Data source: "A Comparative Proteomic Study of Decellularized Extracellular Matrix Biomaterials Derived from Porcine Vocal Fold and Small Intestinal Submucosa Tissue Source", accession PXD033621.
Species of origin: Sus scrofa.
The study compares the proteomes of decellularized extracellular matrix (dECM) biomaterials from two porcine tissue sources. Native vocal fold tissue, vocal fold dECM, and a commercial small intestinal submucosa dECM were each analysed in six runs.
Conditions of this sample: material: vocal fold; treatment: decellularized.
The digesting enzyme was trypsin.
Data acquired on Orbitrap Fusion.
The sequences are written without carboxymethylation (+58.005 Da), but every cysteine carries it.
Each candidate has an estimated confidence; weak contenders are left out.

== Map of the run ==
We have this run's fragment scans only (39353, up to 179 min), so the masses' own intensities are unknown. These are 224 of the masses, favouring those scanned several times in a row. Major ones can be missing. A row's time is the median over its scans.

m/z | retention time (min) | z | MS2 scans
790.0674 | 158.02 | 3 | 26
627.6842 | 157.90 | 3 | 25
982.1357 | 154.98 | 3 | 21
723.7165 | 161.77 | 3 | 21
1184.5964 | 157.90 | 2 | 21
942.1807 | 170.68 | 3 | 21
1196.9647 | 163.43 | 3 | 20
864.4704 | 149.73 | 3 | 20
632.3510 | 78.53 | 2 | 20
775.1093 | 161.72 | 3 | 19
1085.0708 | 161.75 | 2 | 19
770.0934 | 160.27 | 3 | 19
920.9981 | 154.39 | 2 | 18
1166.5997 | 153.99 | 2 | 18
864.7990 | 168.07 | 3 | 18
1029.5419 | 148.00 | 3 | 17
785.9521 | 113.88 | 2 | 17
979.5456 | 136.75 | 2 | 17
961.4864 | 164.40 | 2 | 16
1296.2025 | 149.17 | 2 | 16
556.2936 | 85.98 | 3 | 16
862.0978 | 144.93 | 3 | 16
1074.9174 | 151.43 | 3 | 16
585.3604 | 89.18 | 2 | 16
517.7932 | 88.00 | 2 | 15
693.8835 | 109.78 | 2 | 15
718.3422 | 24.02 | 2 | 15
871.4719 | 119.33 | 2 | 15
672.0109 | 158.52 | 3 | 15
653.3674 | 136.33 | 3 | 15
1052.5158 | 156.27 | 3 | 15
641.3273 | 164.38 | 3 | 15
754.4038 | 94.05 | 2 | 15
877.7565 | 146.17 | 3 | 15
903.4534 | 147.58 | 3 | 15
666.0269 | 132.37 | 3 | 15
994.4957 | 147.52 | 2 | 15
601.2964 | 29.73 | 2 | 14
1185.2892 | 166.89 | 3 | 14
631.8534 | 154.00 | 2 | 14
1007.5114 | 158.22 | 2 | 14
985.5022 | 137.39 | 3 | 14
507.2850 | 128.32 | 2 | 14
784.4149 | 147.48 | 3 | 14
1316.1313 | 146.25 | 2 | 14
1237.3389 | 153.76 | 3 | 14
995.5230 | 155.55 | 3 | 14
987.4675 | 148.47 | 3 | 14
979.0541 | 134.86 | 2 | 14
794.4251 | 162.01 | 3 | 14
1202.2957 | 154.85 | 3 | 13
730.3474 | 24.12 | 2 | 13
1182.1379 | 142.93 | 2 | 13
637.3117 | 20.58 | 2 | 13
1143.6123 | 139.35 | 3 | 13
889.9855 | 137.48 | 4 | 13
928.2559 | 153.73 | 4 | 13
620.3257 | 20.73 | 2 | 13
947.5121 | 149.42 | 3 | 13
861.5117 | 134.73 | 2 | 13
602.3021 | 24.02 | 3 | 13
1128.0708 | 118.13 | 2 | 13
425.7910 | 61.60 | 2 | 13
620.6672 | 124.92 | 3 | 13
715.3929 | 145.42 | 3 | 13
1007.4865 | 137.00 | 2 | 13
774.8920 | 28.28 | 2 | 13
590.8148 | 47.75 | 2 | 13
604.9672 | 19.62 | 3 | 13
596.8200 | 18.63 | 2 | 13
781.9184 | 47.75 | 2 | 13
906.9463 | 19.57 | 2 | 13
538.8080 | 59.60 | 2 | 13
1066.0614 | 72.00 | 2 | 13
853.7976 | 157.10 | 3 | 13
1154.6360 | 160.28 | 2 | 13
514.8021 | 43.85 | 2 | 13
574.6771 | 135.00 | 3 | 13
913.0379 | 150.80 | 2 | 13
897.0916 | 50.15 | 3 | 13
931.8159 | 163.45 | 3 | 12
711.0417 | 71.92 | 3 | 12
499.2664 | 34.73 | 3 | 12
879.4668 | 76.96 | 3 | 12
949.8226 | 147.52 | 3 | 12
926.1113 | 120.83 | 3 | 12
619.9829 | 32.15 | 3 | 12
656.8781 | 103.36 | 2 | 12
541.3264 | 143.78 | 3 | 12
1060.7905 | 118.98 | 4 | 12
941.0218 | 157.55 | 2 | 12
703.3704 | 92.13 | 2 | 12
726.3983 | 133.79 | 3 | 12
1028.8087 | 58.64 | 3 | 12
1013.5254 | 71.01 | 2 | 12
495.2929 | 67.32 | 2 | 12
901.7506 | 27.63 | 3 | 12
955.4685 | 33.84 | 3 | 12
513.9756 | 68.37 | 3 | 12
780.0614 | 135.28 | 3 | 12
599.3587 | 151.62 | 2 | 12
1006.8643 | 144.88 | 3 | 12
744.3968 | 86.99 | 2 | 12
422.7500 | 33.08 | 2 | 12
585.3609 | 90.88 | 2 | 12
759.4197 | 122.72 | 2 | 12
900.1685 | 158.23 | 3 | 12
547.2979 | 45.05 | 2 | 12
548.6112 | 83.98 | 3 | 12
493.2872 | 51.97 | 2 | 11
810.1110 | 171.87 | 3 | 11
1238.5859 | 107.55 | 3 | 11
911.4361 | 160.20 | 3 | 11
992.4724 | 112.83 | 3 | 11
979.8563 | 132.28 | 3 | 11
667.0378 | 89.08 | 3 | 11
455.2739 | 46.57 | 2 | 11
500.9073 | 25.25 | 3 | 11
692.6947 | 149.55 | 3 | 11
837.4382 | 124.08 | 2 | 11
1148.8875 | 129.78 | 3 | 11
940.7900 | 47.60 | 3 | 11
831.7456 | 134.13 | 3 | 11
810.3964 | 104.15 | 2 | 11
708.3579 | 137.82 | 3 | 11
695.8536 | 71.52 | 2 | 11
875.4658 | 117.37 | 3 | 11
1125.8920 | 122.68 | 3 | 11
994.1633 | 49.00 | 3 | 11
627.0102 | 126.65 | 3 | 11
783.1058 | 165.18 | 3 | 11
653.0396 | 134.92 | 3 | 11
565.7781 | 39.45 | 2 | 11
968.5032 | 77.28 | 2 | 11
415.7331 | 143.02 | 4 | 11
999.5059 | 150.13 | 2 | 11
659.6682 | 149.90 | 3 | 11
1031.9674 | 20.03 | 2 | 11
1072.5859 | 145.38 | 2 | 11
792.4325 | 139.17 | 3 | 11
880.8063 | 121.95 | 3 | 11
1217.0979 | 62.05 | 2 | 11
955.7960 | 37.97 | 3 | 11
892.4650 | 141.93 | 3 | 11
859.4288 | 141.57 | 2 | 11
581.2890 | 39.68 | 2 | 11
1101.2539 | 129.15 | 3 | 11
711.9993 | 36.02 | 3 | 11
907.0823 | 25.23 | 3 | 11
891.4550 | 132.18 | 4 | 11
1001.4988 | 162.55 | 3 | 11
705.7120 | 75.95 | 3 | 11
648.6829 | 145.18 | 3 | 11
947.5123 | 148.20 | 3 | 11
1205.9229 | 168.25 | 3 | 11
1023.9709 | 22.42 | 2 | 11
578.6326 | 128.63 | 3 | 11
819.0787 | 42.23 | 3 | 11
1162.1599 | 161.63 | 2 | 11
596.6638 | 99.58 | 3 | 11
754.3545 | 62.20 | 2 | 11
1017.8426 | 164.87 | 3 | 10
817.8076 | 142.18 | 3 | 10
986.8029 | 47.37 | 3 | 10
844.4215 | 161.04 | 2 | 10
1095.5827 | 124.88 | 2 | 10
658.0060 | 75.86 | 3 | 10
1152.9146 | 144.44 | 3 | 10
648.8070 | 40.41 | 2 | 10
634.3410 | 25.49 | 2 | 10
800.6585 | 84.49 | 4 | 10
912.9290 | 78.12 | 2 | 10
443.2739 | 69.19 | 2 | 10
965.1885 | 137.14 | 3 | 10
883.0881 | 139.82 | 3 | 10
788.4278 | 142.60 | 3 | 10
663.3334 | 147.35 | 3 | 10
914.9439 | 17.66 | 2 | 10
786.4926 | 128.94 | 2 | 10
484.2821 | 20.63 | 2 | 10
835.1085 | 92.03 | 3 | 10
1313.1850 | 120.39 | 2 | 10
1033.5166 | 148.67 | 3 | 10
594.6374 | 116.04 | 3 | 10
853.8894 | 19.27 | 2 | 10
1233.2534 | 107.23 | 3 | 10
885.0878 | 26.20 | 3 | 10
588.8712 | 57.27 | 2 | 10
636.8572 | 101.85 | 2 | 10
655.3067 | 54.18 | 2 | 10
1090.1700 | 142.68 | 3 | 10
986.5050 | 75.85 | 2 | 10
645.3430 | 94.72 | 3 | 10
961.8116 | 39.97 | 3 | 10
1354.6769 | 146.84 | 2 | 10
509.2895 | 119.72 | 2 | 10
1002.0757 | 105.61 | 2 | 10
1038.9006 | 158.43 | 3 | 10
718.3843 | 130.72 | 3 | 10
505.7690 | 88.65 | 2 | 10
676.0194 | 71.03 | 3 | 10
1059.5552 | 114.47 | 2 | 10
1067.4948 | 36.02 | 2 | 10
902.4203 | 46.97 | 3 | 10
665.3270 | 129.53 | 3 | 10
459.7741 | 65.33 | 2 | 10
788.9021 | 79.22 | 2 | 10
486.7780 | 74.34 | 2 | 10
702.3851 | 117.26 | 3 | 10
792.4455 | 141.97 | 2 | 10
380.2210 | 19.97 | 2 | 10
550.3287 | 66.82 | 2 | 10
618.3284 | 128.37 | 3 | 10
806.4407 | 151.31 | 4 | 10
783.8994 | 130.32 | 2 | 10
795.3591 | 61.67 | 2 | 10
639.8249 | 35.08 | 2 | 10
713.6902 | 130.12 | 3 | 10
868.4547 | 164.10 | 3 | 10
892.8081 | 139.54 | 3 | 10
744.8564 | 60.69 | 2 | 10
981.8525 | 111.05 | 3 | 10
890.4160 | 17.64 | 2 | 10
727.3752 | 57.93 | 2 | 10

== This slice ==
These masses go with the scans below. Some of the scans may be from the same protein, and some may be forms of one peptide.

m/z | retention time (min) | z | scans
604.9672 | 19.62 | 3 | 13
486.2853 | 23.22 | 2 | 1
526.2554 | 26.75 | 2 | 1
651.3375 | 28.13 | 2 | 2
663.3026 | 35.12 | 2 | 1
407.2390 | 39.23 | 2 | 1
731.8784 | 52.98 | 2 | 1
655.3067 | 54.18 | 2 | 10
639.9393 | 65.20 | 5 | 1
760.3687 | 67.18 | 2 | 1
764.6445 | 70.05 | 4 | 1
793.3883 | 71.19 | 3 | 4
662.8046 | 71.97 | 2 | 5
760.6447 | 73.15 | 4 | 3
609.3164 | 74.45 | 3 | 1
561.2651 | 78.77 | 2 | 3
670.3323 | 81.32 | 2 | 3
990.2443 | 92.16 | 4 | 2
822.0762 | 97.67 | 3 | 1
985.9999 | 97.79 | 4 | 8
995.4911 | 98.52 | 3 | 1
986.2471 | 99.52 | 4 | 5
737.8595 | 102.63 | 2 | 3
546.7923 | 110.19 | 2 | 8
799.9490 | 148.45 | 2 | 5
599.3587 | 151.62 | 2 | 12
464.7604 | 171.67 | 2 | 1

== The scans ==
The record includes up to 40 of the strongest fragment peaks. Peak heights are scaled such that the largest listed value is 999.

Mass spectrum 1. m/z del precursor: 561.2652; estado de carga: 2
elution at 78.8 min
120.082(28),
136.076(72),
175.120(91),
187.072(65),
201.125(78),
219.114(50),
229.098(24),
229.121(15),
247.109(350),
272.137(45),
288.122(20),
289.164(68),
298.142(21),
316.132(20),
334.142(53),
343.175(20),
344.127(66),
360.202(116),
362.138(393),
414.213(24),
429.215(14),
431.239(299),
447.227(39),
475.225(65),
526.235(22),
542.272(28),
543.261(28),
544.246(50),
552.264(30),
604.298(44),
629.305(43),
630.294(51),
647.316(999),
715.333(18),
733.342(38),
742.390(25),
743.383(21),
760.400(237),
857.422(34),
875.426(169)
Matched peaks:
175.12,y1
289.16,y2
360.20,y3
431.24,y4
647.32,y6
760.40,y7
875.43,y8
247.11,b2
362.14,b3
475.23,b4
272.14,y2-NH3
343.18,y3-NH3
414.21,y4-NH3
542.27,y5-H2O
543.26,y5-NH3
629.31,y6-H2O
630.29,y6-NH3
742.39,y7-H2O
857.42,y8-H2O
429.22,y8-H2O++
229.10,b2-H2O
344.13,b3-H2O
544.25,b5-H2O
219.11,a2
334.14,a3
447.23,a4
552.26,p-H2O++
187.07,internal-AD
201.13,internal-LS
229.12,internal-DL
288.12,internal-SEA
120.08,Imm-F
Suggested sequence: (+27.99)-FADLSEAANR
Confidence in the match: highly likely
Other possibilities: -
Source protein: Vimentin (VIM, P02543)

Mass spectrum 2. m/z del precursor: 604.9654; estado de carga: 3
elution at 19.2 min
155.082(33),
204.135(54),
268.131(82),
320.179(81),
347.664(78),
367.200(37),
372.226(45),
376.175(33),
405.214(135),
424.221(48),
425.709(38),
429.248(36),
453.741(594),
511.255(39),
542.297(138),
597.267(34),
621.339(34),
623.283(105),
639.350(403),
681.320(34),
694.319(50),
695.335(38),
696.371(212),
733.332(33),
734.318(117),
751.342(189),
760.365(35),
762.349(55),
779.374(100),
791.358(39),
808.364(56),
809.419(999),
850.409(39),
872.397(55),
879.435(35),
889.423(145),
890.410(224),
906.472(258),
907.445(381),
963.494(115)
Matched peaks: no assignments
Suggested sequence: not identified

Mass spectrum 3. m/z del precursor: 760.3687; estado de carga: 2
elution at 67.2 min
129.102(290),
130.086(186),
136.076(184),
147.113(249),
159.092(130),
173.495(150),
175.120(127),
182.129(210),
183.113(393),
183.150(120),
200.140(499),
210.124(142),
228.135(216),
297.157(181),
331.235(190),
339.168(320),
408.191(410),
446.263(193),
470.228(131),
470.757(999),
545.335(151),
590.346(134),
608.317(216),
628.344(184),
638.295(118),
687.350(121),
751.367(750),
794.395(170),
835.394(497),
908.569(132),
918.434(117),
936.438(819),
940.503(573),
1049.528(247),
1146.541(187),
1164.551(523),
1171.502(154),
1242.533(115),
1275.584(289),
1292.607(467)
Matched peaks:
147.11,y1
331.24,y3
446.26,y4
545.34,y5
835.39,y7
936.44,y8
1049.53,y9
1164.55,y10
1292.61,y11
228.14,b2
129.10,y1-H2O
130.09,y1-NH3
918.43,y8-H2O
1146.54,y10-H2O
1275.58,y11-NH3
638.30,y11-NH3++
210.12,b2-H2O
339.17,b3-NH3
1171.50,b10-H2O
1242.53,b11-H2O
200.14,a2
751.37,p-H2O++
Suggested sequence: QVQS(+27.99)LTCEVDALK
Confidence in the match: highly likely
Other possibilities: -
Source protein: Vimentin (VIM, P02543)

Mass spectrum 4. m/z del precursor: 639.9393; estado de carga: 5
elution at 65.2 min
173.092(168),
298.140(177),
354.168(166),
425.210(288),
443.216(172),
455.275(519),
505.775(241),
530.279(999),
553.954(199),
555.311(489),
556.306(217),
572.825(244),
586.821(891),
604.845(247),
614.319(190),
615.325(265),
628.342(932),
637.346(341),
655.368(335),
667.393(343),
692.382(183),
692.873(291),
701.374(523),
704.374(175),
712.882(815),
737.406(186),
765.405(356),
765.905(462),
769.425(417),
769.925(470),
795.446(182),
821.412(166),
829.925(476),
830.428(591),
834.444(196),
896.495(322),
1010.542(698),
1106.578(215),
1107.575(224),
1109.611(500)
Matched peaks:
667.39,y5
795.45,y6
896.50,y7
1010.54,y8
505.78,y8++
1109.61,y9
555.31,y9++
604.85,y10++
655.37,y11++
712.88,y12++
769.43,y13++
556.31,y14+++
455.28,b5
737.41,b8
530.28,b11++
586.82,b12++
637.35,b13++
701.37,b14++
765.41,b15++
829.93,b16++
704.37,y12-NH3++
628.34,b13-H2O++
821.41,b16-NH3++
765.91,b15++ isotope
769.93,y13++ isotope
830.43,b16++ isotope
Suggested sequence: RGAGIPGQHGQITQQELDTVVNTQHEILR
Confidence in the match: almost certain
Other possibilities: -
Source protein: Lectin, mannose binding 1 (LMAN1, F1SMS8)

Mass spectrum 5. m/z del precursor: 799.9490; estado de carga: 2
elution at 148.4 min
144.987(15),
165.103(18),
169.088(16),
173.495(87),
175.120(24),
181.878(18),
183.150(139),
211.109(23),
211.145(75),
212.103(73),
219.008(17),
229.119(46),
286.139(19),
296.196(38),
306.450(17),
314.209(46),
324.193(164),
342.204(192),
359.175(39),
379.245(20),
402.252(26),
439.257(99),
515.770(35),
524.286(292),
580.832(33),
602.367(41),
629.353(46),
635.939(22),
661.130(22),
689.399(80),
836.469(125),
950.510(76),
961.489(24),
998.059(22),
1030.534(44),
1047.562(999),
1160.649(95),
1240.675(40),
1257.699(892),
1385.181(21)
Matched peaks:
175.12,y1
402.25,y3
602.37,y5
689.40,y6
836.47,y7
950.51,y8
1047.56,y9
524.29,y9++
1160.65,y10
580.83,y10++
1257.70,y11
629.35,y11++
229.12,b2
342.20,b3
439.26,b4
1030.53,y9-NH3
515.77,y9-NH3++
1240.68,y11-NH3
211.11,b2-H2O
324.19,b3-H2O
314.21,a3
183.15,internal-LP-CO
211.15,internal-LP
212.10,internal-PN
359.18,internal-PNF
Suggested sequence: (+27.99)-ISLPLPNFSSLNLR
Confidence in the match: more likely than not
Other possibilities: IS(+27.99)LPLPNFSSLNLR [less likely]
Too few site-determining ions to place the modification firmly.
Source protein: Vimentin (VIM, P02543)

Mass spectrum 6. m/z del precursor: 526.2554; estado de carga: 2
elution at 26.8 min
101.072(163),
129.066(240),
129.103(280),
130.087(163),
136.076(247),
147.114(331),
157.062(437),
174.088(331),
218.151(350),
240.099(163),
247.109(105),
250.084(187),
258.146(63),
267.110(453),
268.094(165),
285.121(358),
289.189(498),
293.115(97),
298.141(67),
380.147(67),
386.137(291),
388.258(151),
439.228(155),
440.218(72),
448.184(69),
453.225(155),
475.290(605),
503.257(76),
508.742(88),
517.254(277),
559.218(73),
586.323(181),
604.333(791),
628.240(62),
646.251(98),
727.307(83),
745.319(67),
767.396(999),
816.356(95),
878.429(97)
Matched peaks:
147.11,y1
218.15,y2
289.19,y3
388.26,y4
475.29,y5
604.33,y6
767.40,y7
157.06,b1
285.12,b2
448.18,b3
129.10,y1-H2O
130.09,y1-NH3
586.32,y6-H2O
878.43,y8-NH3
439.23,y8-H2O++
267.11,b2-H2O
268.09,b2-NH3
559.22,b4-H2O
646.25,b5-H2O
745.32,b6-H2O
816.36,b7-H2O
129.07,a1
517.25,p-H2O++
258.15,internal-SVA
293.12,internal-YE
380.15,internal-YES
101.07,Imm-Q
136.08,Imm-Y
Suggested sequence: (+27.99)-QQYESVAAK
Confidence in the match: highly likely
Other possibilities: -
Source protein: Vimentin (VIM, P02543)

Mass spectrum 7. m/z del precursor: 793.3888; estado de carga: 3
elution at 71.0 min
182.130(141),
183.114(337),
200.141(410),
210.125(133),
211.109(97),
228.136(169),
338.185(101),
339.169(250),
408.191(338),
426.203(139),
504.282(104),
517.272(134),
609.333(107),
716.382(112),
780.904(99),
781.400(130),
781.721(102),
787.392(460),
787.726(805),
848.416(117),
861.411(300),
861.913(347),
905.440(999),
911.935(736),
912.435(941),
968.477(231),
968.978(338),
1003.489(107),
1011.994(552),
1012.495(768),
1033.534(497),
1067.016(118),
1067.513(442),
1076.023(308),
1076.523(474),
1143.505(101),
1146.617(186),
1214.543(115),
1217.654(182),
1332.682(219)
Matched peaks:
504.28,y4
848.42,y7
905.44,y8
1033.53,y9
517.27,y9++
1146.62,y10
1217.65,y11
609.33,y11++
1332.68,y12
716.38,y13++
780.90,y14++
861.41,y15++
911.94,y16++
968.48,y17++
1011.99,y18++
1076.02,y19++
228.14,b2
1003.49,y18-NH3++
1067.02,y19-H2O++
1067.51,y19-NH3++
210.13,b2-H2O
211.11,b2-NH3
338.19,b3-H2O
339.17,b3-NH3
426.20,b4-NH3
1143.51,b10-H2O
1214.54,b11-H2O
200.14,a2
787.39,p-H2O+++
787.73,p-NH3+++
781.40,y14++ isotope
861.91,y15++ isotope
912.44,y16++ isotope
968.98,y17++ isotope
1012.50,y18++ isotope
1076.52,y19++ isotope
Suggested sequence: QVQSLTCEVDALKGTNESLER
Confidence in the match: almost certain
Other possibilities: -
Source protein: Vimentin (VIM, P02543)

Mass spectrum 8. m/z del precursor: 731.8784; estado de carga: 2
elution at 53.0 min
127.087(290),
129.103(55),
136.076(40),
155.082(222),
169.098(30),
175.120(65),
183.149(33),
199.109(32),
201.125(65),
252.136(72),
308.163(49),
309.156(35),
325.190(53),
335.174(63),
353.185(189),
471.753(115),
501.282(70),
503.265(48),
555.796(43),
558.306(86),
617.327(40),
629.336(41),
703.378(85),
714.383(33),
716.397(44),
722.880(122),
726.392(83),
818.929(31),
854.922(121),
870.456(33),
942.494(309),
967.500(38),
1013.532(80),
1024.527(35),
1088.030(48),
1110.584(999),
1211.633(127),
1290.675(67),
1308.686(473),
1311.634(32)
Matched peaks:
175.12,y1
617.33,y5
716.40,y6
942.49,y8
471.75,y8++
1013.53,y9
1110.58,y10
555.80,y10++
1211.63,y11
1308.69,y12
703.38,y13++
155.08,b2
252.14,b3
353.19,b4
1290.68,y12-H2O
335.17,b4-H2O
503.27,b6-H2O
127.09,a2
325.19,a4
722.88,p-H2O++
169.10,internal-PA
199.11,internal-PT
Suggested sequence: GPPTPAPEVEELAR
Confidence in the match: almost certain
Other possibilities: -
Source protein: Nestin (NES, I3LNY6)

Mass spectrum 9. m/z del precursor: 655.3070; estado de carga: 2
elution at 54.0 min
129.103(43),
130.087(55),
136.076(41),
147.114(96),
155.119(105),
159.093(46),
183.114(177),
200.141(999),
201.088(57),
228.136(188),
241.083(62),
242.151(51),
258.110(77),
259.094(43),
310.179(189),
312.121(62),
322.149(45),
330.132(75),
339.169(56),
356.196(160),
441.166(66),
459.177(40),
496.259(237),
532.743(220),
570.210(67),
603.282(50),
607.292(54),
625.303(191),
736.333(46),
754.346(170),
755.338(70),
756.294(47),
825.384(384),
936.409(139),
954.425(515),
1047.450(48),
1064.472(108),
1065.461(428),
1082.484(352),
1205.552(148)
Matched peaks:
147.11,y1
310.18,y2
496.26,y3
625.30,y4
754.35,y5
825.38,y6
954.43,y7
1082.48,y8
228.14,b2
356.20,b3
129.10,y1-H2O
130.09,y1-NH3
607.29,y4-H2O
736.33,y5-H2O
936.41,y7-H2O
1064.47,y8-H2O
1065.46,y8-NH3
532.74,y8-H2O++
339.17,b3-NH3
200.14,a2
201.09,internal-EA
241.08,internal-EE-H2O
242.15,internal-LQ
258.11,internal-QE
259.09,internal-EE
312.12,internal-EAE-H2O
330.13,internal-EAE
459.18,internal-EAEE
136.08,Imm-Y
159.09,Imm-W
Suggested sequence: NLQEAEEWYK
Confidence in the match: almost certain
Other possibilities: -
Source protein: Vimentin (VIM, P02543)

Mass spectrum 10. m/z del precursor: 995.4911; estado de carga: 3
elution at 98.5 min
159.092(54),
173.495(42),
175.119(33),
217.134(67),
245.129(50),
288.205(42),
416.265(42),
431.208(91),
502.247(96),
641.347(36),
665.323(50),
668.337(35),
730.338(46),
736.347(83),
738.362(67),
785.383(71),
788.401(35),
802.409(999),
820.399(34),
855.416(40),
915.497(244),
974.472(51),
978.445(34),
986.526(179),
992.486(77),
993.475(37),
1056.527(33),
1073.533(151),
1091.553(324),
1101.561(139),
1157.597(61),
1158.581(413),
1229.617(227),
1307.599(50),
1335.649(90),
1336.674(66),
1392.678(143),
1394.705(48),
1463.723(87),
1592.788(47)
Matched peaks:
175.12,y1
288.21,y2
416.27,y3
802.41,y7
915.50,y8
986.53,y9
1101.56,y10
1158.58,y11
1229.62,y12
1392.68,y13
1463.72,y14
992.49,b10
1091.55,b11
668.34,b13++
1592.79,b15
785.38,y7-NH3
974.47,b10-H2O
1073.53,b11-H2O
217.13,internal-PF-CO
245.13,internal-PF
431.21,internal-PFW
502.25,internal-PFWA
736.35,internal-PFWAYA
159.09,Imm-W
Suggested sequence: GPHLVQSDGTVPFWAYAGN(+0.98)AIPSSDQIR
Confidence in the match: almost certain
Other possibilities: -
Source protein: Lectin, mannose binding 1 (LMAN1, F1SMS8)

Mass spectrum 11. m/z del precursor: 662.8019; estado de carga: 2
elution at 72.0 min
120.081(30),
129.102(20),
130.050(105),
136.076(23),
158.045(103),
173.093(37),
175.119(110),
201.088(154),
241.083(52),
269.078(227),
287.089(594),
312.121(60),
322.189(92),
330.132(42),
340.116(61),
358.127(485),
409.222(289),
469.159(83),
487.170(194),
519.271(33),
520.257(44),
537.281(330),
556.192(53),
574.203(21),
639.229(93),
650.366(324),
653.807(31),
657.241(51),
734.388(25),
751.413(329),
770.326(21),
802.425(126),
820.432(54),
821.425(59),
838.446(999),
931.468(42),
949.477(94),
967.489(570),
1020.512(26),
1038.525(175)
Matched peaks:
175.12,y1
322.19,y2
409.22,y3
537.28,y4
650.37,y5
751.41,y6
838.45,y7
967.49,y8
1038.53,y9
158.05,b1
287.09,b2
358.13,b3
487.17,b4
574.20,b5
519.27,y4-H2O
520.26,y4-NH3
734.39,y6-NH3
820.43,y7-H2O
821.43,y7-NH3
949.48,y8-H2O
1020.51,y9-H2O
269.08,b2-H2O
340.12,b3-H2O
469.16,b4-H2O
556.19,b5-H2O
657.24,b6-H2O
770.33,b7-H2O
130.05,a1
330.13,a3
653.81,p-H2O++
173.09,internal-EA-CO
201.09,internal-EA
120.08,Imm-F
Suggested sequence: (+27.99)-EEAESTLQSFR
Confidence in the match: highly likely
Other possibilities: -
Source protein: Vimentin (VIM, P02543)

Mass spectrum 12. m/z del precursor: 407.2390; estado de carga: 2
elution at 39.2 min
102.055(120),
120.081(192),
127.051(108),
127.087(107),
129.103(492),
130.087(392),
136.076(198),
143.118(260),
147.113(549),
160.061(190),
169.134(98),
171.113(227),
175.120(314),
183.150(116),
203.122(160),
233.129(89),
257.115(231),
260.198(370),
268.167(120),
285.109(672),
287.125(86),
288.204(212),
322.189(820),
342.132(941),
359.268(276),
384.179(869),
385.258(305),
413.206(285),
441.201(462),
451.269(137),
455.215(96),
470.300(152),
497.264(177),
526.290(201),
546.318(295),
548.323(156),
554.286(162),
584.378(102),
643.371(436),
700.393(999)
Matched peaks:
147.11,y1
260.20,y2
342.13,b3
441.20,b4
554.29,b5
129.10,y1-H2O
130.09,y1-NH3
413.21,a4
526.29,a5
102.06,Imm-E
Suggested sequence: PEDVLLK
Confidence in the match: about even
Other possibilities: -

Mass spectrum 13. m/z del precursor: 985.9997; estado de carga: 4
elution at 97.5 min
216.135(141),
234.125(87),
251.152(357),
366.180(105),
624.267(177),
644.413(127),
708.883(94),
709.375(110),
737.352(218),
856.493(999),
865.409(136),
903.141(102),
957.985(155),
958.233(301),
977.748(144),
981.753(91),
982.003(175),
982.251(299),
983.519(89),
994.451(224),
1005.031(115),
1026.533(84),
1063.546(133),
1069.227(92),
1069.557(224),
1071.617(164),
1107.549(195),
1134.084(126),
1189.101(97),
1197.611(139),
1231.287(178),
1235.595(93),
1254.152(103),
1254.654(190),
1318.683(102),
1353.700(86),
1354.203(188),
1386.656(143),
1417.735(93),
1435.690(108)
Matched peaks:
644.41,y6
856.49,y8
1071.62,y10
708.88,y13++
1005.03,y18++
1197.61,y21++
1254.15,y22++
1353.70,y24++
1417.74,y25++
251.15,b2
366.18,b3
624.27,b5
737.35,b6
865.41,b7
994.45,b8
1107.55,b9
1235.60,b10
1435.69,b24++
1189.10,y21-NH3++
981.75,p-NH3++++
216.14,internal-SK
982.00,p-NH3++++ isotope
982.25,p-NH3++++ 2nd isotope
1254.65,y22++ isotope
1354.20,y24++ isotope
Suggested sequence: LHDEEIQELQAQIQEQHVQIDMDVSKPDLTAALR
Confidence in the match: highly likely
Other possibilities: -
Source protein: Vimentin (VIM, P02543)

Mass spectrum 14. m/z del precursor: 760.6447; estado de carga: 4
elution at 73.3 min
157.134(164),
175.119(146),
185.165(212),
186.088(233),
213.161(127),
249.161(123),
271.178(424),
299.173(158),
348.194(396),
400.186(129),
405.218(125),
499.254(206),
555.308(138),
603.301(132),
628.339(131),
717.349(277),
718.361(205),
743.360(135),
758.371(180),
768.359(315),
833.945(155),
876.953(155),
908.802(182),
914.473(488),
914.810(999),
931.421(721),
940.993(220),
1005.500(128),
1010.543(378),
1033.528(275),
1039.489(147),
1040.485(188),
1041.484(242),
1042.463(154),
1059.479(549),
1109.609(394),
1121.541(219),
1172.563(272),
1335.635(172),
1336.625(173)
Compared with scan 4, this peptide measures about 156.11 Da lighter. Recurring here: that scan's y8, y9 and y9++. Shifted by that mass: scan 4's b5 to 299.17 (b4 here).
Matched peaks:
175.12,y1
1010.54,y8
1109.61,y9
555.31,y9++
833.95,y14++
914.47,y24+++
186.09,b3
299.17,b4
718.36,b8
271.18,y2-NH3
743.36,b15-NH3++
499.25,internal-QQEL
914.81,y24+++ isotope
Suggested sequence: GAGIPGQHGQITQQELDTVVNTQHEILR
Confidence in the match: highly likely
Other possibilities: -
Source protein: Lectin, mannose binding 1 (LMAN1, F1SMS8)

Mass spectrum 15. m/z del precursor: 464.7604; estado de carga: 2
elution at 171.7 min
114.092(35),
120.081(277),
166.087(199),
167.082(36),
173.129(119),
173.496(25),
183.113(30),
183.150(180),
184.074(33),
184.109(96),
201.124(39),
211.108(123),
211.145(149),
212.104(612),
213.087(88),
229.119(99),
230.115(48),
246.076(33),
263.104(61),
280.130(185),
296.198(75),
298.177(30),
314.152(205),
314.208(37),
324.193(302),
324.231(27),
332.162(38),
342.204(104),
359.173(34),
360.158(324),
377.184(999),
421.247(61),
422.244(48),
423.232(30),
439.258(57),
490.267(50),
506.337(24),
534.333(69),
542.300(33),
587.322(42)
Matched peaks:
166.09,y1
280.13,y2
377.18,y3
490.27,y4
587.32,y5
229.12,b2
342.20,b3
439.26,b4
263.10,y2-NH3
359.17,y3-H2O
360.16,y3-NH3
211.11,b2-H2O
324.19,b3-H2O
421.25,b4-H2O
534.33,b5-H2O
201.12,a2
314.21,a3
183.15,internal-LP-CO
184.11,internal-PN-CO
211.15,internal-LP
212.10,internal-PN
324.23,internal-LPL
422.24,internal-PLPN
120.08,Imm-F
Suggested sequence: IS(+27.99)LPLPNF
Confidence in the match: about even
Other possibilities: (+27.99)-ISLPLPNF [about even]
Too few site-determining ions to place the modification firmly.
Source protein: Vimentin (VIM, P02543)

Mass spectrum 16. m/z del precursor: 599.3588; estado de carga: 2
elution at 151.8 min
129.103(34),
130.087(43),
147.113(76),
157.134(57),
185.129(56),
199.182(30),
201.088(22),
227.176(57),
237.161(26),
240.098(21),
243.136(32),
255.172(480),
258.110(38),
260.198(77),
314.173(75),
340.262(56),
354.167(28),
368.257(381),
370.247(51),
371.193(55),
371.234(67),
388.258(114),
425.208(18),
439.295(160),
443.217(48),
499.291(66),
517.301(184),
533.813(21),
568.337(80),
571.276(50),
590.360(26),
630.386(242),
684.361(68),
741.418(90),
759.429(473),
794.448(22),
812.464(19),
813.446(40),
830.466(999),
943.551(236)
Matched peaks:
147.11,y1
260.20,y2
388.26,y3
517.30,y4
630.39,y5
759.43,y6
830.47,y7
943.55,y8
255.17,b2
368.26,b3
439.30,b4
568.34,b5
129.10,y1-H2O
130.09,y1-NH3
370.25,y3-H2O
371.23,y3-NH3
499.29,y4-H2O
741.42,y6-H2O
813.45,y7-NH3
237.16,b2-H2O
227.18,a2
340.26,a3
590.36,p-H2O++
157.13,internal-LA-CO
185.13,internal-LA
201.09,internal-AE
240.10,internal-EQ-H2O
243.14,internal-EL
258.11,internal-EQ
314.17,internal-LAE
371.19,internal-LEQ
443.22,internal-AELE
Suggested sequence: (+27.99)-ILLAELEQLK
Confidence in the match: highly likely
Other possibilities: -
Source protein: Vimentin (VIM, P02543)

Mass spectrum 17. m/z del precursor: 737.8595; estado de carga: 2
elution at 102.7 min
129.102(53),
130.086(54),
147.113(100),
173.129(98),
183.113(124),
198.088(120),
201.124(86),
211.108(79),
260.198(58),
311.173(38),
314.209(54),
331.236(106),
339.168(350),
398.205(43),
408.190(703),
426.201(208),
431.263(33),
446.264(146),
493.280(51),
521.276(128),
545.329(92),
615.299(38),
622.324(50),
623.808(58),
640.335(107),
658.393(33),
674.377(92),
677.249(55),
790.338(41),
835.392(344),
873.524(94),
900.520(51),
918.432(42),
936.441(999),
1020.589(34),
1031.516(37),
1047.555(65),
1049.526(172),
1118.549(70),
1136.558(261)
Compared with scan 3, this peptide measures about 45.02 Da lighter. The peaks in common include that scan's y1, y3, y4, y5, y7, y8 and y9.
Matched peaks:
147.11,y1
260.20,y2
331.24,y3
446.26,y4
545.33,y5
674.38,y6
835.39,y7
936.44,y8
1049.53,y9
1136.56,y10
211.11,b2
339.17,b3
426.20,b4
640.34,b6
129.10,y1-H2O
130.09,y1-NH3
314.21,y3-NH3
918.43,y8-H2O
1031.52,y9-H2O
1118.55,y10-H2O
623.81,y11-H2O++
408.19,b4-H2O
521.28,b5-H2O
622.32,b6-H2O
183.11,a2
311.17,a3
398.21,a4
Suggested sequence: (-17.03)-QVQSLTCEVDALK
Confidence in the match: almost certain
Other possibilities: -
Source protein: Vimentin (VIM, P02543)
Probable second peptide in the scan: TVLIM(+15.99)ELINNVAK/2 at m/z 737.42, with b2 201.12, y4 431.26, y6 658.39, y8 900.52, y9 1047.56

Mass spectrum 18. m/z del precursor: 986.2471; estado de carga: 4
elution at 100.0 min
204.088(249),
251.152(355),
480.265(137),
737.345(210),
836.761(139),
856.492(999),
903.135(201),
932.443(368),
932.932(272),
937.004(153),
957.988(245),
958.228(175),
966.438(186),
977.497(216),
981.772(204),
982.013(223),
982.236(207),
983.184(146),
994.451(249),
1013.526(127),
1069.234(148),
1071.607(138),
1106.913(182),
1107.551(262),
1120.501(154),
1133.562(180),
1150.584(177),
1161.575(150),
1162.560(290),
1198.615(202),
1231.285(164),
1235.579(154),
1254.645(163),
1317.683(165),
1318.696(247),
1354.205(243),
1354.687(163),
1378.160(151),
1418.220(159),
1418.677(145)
Matched peaks:
856.49,y8
1071.61,y10
937.00,y17++
1254.65,y22++
836.76,y22+++
1318.70,y23++
1354.21,y24++
903.14,y24+++
1418.22,y25++
1106.91,y29+++
1231.29,y32+++
251.15,b2
737.35,b6
994.45,b8
1107.55,b9
1235.58,b10
Suggested sequence: LHDEEIQELQAQIQEQHVQ(+0.98)IDMDVSKPDLTAALR
Confidence in the match: less likely
Other possibilities: LHDEEIQELQAQIQEQ(+0.98)HVQIDMDVSKPDLTAALR [less likely]; LHDEEIQELQAQIQ(+0.98)EQHVQIDMDVSKPDLTAALR [less likely]; LHDEEIQELQAQIQEQHVQIDMDVSKPDLTAALR with an M+1 precursor [less likely]
Source protein: Vimentin (VIM, P02543), if the peptide is right

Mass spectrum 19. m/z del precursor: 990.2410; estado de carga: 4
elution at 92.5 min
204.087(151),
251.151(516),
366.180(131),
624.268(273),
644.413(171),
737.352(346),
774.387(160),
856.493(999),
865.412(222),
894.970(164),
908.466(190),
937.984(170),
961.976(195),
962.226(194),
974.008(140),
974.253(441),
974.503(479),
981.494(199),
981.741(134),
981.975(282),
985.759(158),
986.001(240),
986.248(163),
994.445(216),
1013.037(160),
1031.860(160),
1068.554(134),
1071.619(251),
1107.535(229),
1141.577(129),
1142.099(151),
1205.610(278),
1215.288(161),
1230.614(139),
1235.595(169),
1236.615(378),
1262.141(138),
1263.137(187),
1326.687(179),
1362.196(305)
Compared with scan 13, this peptide measures about 16.97 Da heavier. Shared peaks include scan 13's b6, b7, b8, b9, b10, y6, y8 and y10. Moved by the same mass, divided by the ion's charge: that scan's y24++ to 1362.20.
Matched peaks:
644.41,y6
856.49,y8
1071.62,y10
774.39,y14++
894.97,y16++
1013.04,y18++
1141.58,y20++
1205.61,y21++
1262.14,y22++
1326.69,y23++
1362.20,y24++
908.47,y24+++
1031.86,y27+++
1236.62,y32+++
961.98,y33++++
251.15,b2
366.18,b3
624.27,b5
737.35,b6
865.41,b7
994.45,b8
1107.54,b9
1235.60,b10
1068.55,y19-NH3++
974.25,p-CH4SO++++
985.76,p-H2O++++
986.00,p-NH3++++
962.23,y33++++ isotope
974.50,p-CH4SO++++ isotope
986.25,p-NH3++++ isotope
Suggested sequence: LHDEEIQELQAQ(+0.98)IQEQHVQIDM(+15.99)DVSKPDLTAALR
Confidence in the match: more likely than not
Other possibilities: LHDEEIQELQAQIQ(+0.98)EQHVQIDM(+15.99)DVSKPDLTAALR [less likely]
Too few site-determining ions to place the modification firmly.
Source protein: Vimentin (VIM, P02543)

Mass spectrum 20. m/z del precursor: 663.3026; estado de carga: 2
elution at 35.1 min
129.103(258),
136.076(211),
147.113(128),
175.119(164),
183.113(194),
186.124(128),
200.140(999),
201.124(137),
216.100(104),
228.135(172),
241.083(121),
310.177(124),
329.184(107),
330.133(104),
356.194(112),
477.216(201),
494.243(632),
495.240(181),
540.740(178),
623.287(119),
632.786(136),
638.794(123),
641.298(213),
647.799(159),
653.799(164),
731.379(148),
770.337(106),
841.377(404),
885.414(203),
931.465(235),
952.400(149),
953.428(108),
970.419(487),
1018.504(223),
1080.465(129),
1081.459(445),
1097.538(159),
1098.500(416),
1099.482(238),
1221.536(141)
Against scan 9, the neutral mass is about 15.99 Da heavier. Shared peaks include that scan's b2, b3, y1 and y2. Moved by the same mass: that scan's y4 to 641.30, y5 to 770.34, y6 to 841.38, y7 to 970.42.
Matched peaks:
147.11,y1
310.18,y2
641.30,y4
770.34,y5
841.38,y6
970.42,y7
228.14,b2
356.19,b3
129.10,y1-H2O
494.24,y3-H2O
623.29,y4-H2O
952.40,y7-H2O
1080.47,y8-H2O
1081.46,y8-NH3
540.74,y8-H2O++
200.14,a2
330.13,internal-EAE
136.08,Imm-Y
Suggested sequence: NLQEAEEW(+15.99)YK
Confidence in the match: more likely than not
Other possibilities: -
Source protein: Vimentin (VIM, P02543), if the peptide is right

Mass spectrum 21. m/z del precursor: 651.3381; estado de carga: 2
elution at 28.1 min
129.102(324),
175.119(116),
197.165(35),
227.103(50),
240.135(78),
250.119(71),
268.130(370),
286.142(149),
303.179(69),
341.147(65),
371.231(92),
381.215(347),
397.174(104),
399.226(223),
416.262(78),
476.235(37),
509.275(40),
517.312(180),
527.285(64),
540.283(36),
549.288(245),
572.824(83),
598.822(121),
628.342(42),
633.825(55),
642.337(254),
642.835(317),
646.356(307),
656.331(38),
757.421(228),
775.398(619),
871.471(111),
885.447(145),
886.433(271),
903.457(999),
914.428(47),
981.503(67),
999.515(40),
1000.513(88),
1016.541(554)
Matched peaks:
175.12,y1
303.18,y2
416.26,y3
517.31,y4
646.36,y5
775.40,y6
903.46,y7
1016.54,y8
572.82,y9++
286.14,b2
399.23,b3
527.29,b4
656.33,b5
628.34,y5-H2O
885.45,y7-H2O
886.43,y7-NH3
268.13,b2-H2O
381.22,b3-H2O
509.28,b4-H2O
371.23,a3
642.34,p-H2O++
642.84,p-NH3++
Suggested sequence: (+27.99)-EKLQEETLQR
Confidence in the match: highly likely
Other possibilities: -
Source protein: Vimentin (VIM, P02543)

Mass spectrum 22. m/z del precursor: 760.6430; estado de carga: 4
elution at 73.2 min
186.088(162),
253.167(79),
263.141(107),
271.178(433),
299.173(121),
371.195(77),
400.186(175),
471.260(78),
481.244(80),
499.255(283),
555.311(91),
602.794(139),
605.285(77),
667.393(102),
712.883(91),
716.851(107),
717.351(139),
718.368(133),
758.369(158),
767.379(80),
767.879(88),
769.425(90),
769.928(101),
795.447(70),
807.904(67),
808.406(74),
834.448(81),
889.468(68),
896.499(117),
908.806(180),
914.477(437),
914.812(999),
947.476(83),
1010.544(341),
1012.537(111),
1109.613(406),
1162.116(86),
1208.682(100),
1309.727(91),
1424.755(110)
The same precursor as scan 14 and at about the same time. Recurring here: scan 14's b3, b4, b8, y8, y9, y9++ and y24+++.
Matched peaks:
667.39,y5
795.45,y6
896.50,y7
1010.54,y8
1109.61,y9
555.31,y9++
1208.68,y10
1309.73,y11
1424.76,y12
712.88,y12++
769.43,y13++
1012.54,y17++
914.48,y24+++
186.09,b3
299.17,b4
718.37,b8
271.18,y2-NH3
889.47,y15-NH3++
758.37,b9-NH3
371.20,internal-QEL
471.26,internal-QITQ
499.26,internal-QQEL
605.29,internal-PGQHGQ
769.93,y13++ isotope
914.81,y24+++ isotope
Suggested sequence: GAGIPGQHGQITQQELDTVVNTQHEILR
Confidence in the match: highly likely
Other possibilities: -
Source protein: Lectin, mannose binding 1 (LMAN1, F1SMS8)

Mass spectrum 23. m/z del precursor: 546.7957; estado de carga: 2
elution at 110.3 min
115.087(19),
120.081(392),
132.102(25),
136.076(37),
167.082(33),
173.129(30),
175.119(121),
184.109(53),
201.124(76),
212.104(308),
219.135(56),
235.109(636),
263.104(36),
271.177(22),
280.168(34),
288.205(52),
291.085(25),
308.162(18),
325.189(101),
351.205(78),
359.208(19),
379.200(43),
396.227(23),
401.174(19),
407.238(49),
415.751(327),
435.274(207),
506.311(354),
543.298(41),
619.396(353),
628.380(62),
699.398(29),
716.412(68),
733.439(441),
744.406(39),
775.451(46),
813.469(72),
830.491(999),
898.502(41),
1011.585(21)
Matched peaks: no assignments
Suggested sequence: unidentified

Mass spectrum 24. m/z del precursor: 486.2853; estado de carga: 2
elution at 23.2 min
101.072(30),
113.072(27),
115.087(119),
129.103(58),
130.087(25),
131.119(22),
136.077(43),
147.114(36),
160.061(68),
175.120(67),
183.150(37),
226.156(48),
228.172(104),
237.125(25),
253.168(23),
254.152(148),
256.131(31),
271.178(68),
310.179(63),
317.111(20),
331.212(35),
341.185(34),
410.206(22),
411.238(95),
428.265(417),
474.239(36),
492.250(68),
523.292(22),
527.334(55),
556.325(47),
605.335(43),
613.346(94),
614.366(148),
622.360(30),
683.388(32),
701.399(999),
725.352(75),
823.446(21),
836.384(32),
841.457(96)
Matched peaks:
175.12,y1
331.21,y3
428.27,y4
527.33,y5
614.37,y6
701.40,y7
271.18,b2
411.24,y4-NH3
683.39,y7-H2O
841.46,y8-NH3
253.17,b2-H2O
254.15,b2-NH3
341.19,b3-NH3
Suggested sequence: LR(+0.98)SSVPGVR
Confidence in the match: highly likely
Other possibilities: -
Source protein: Vimentin (VIM, P02543)

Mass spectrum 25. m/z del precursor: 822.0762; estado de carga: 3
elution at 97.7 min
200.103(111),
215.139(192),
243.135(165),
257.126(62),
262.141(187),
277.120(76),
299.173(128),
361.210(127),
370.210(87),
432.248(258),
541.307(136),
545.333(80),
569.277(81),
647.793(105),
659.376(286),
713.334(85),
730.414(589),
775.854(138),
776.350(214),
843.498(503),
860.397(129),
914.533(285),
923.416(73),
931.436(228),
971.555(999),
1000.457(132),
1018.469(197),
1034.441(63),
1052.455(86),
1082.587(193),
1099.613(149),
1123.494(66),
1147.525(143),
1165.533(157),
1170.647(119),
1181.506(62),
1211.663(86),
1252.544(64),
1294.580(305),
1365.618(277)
Matched peaks:
262.14,y2
361.21,y3
432.25,y4
545.33,y5
659.38,y6
730.41,y7
843.50,y8
914.53,y9
971.56,y10
1099.61,y11
1170.65,y12
243.14,b2
713.33,b6
860.40,b7
931.44,b8
1018.47,b9
1165.53,b10
1294.58,b11
647.79,b11++
1365.62,b12
775.85,b14++
1082.59,y11-NH3
541.31,y11-H2O++
1000.46,b9-H2O
1147.53,b10-H2O
215.14,a2
200.10,internal-AQ
257.13,internal-AQG
277.12,internal-EF
299.17,internal-LAN
370.21,internal-QGAL
776.35,b14++ isotope
Suggested sequence: LEEFGHFASFEAQGALANIAVDK
Confidence in the match: almost certain
Other possibilities: -
Source protein: MHC class II DR-alpha (SLA-DRA, A0A8D0W4U7)

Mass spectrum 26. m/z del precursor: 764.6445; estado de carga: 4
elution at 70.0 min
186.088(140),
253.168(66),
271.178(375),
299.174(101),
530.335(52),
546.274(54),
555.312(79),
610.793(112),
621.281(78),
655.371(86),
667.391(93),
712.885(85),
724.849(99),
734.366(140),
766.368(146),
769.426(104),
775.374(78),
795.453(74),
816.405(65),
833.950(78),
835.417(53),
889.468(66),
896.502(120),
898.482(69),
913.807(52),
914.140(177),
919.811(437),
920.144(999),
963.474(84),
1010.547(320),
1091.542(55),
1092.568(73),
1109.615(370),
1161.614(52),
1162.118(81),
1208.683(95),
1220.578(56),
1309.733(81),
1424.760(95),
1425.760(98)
Compared with scan 14, the neutral mass is about 16.00 Da heavier. The peaks in common include that scan's b3, b4, y8, y9, y9++ and y14++. Shifted by that mass, divided by the ion's charge: that scan's b8 to 734.37, y24+++ to 919.81.
Matched peaks:
530.34,y4
667.39,y5
795.45,y6
896.50,y7
1010.55,y8
1109.62,y9
555.31,y9++
1208.68,y10
1309.73,y11
655.37,y11++
1424.76,y12
712.89,y12++
769.43,y13++
833.95,y14++
1161.61,y20++
919.81,y24+++
186.09,b3
299.17,b4
734.37,b8
271.18,y2-NH3
889.47,y15-NH3++
621.28,internal-P(+15.99)GQHGQ
920.14,y24+++ isotope
1162.12,y20++ isotope
1425.76,y12 isotope
Suggested sequence: GAGIP(+15.99)GQHGQITQQELDTVVNTQHEILR
Confidence in the match: more likely than not
Other possibilities: -
Source protein: Lectin, mannose binding 1 (LMAN1, F1SMS8), if the peptide is right

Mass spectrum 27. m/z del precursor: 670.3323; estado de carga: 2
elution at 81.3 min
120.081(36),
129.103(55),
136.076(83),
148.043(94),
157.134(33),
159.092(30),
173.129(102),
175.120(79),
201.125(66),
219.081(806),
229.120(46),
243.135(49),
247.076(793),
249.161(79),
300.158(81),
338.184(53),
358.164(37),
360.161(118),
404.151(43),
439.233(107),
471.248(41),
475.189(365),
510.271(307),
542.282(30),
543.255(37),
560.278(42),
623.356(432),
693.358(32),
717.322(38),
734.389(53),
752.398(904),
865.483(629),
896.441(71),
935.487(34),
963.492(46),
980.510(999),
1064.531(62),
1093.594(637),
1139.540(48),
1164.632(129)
Matched peaks:
175.12,y1
338.18,y2
439.23,y3
510.27,y4
623.36,y5
752.40,y6
865.48,y7
980.51,y8
1093.59,y9
1164.63,y10
247.08,b2
360.16,b3
475.19,b4
717.32,b6
734.39,y6-H2O
963.49,y8-NH3
148.04,a1
219.08,a2
201.13,internal-LD-CO
229.12,internal-LD
243.14,internal-IE
300.16,internal-ALD
358.16,internal-DIE
471.25,internal-LDIE
136.08,Imm-Y
Suggested sequence: (+27.99)-M(+15.99)ALDIEIATYR
Confidence in the match: highly likely
Other possibilities: -
Source protein: Vimentin (VIM, P02543)

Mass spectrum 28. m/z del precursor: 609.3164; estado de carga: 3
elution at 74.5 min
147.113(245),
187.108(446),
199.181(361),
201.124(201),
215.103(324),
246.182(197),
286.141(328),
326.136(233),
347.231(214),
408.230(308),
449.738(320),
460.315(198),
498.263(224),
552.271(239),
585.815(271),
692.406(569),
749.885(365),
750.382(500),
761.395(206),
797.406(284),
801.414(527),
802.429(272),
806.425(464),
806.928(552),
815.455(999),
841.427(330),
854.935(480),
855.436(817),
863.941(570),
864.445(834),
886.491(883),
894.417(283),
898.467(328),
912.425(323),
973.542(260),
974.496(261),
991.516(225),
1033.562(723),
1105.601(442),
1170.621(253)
Matched peaks:
801.41,y7
898.47,y8
449.74,y8++
498.26,y9++
Suggested sequence: EPQVYTLPPPAEELSR
Confidence in the match: about even
Other possibilities: -
Source protein: IgG heavy chain (IGHG, L8B0U3), if the peptide is right

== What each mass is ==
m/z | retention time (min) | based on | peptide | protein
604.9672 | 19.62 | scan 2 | not assigned | -
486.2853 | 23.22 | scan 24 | LR(+0.98)SSVPGVR | VIM
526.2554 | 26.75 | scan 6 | (+27.99)-QQYESVAAK | VIM
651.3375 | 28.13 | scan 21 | (+27.99)-EKLQEETLQR | VIM
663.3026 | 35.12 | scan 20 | NLQEAEEW(+15.99)YK (uncertain) | VIM, if the peptide is right
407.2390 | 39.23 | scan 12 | PEDVLLK (uncertain) | -
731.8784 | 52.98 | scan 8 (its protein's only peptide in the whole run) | GPPTPAPEVEELAR | NES (rests on one peptide)
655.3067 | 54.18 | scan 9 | NLQEAEEWYK | VIM
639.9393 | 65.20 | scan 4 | RGAGIPGQHGQITQQELDTVVNTQHEILR | LMAN1
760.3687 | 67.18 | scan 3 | QVQS(+27.99)LTCEVDALK | VIM
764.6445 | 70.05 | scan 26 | GAGIP(+15.99)GQHGQITQQELDTVVNTQHEILR (uncertain) | LMAN1, if the peptide is right
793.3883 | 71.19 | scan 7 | QVQSLTCEVDALKGTNESLER | VIM
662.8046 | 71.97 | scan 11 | (+27.99)-EEAESTLQSFR | VIM
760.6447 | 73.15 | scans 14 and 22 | GAGIPGQHGQITQQELDTVVNTQHEILR | LMAN1
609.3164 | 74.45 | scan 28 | EPQVYTLPPPAEELSR (uncertain) | IGHG, if the peptide is right
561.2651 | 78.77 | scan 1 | (+27.99)-FADLSEAANR | VIM
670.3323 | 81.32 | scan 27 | (+27.99)-M(+15.99)ALDIEIATYR | VIM
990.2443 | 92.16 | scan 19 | LHDEEIQELQAQ(+0.98)IQEQHVQIDM(+15.99)DVSKPDLTAALR (site uncertain) | VIM
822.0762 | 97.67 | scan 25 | LEEFGHFASFEAQGALANIAVDK | SLA-DRA
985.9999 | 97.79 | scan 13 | LHDEEIQELQAQIQEQHVQIDMDVSKPDLTAALR | VIM
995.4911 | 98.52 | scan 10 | GPHLVQSDGTVPFWAYAGN(+0.98)AIPSSDQIR | LMAN1
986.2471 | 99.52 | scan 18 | LHDEEIQELQAQIQEQHVQ(+0.98)IDMDVSKPDLTAALR (only a guess) | VIM, if the peptide is right
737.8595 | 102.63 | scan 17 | (-17.03)-QVQSLTCEVDALK | VIM
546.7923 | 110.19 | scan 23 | not assigned | -
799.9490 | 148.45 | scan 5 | (+27.99)-ISLPLPNFSSLNLR (site uncertain) | VIM
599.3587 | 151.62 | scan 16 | (+27.99)-ILLAELEQLK | VIM
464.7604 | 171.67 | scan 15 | IS(+27.99)LPLPNF (site uncertain) | VIM

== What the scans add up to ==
- Scans 1, 3, 5, 6, 7, 9, 11, 13, 15, 16, 17, 19, 21, 24 and 27: 13 peptides of Vimentin (VIM, P02543). These scans cover residues 70-78, 130-139, 187-207, 237-270, 274-292, 295-304, 322-342, 391-401 and 411-424 of its 466 residues. Scans 18 and 20 may belong here too.
- Scans 4, 10, 14 and 22: 3 peptides of Lectin, mannose binding 1 (LMAN1, F1SMS8). These scans cover residues 62-89 and 381-409 of its 518 residues. Scan 26 may belong here too.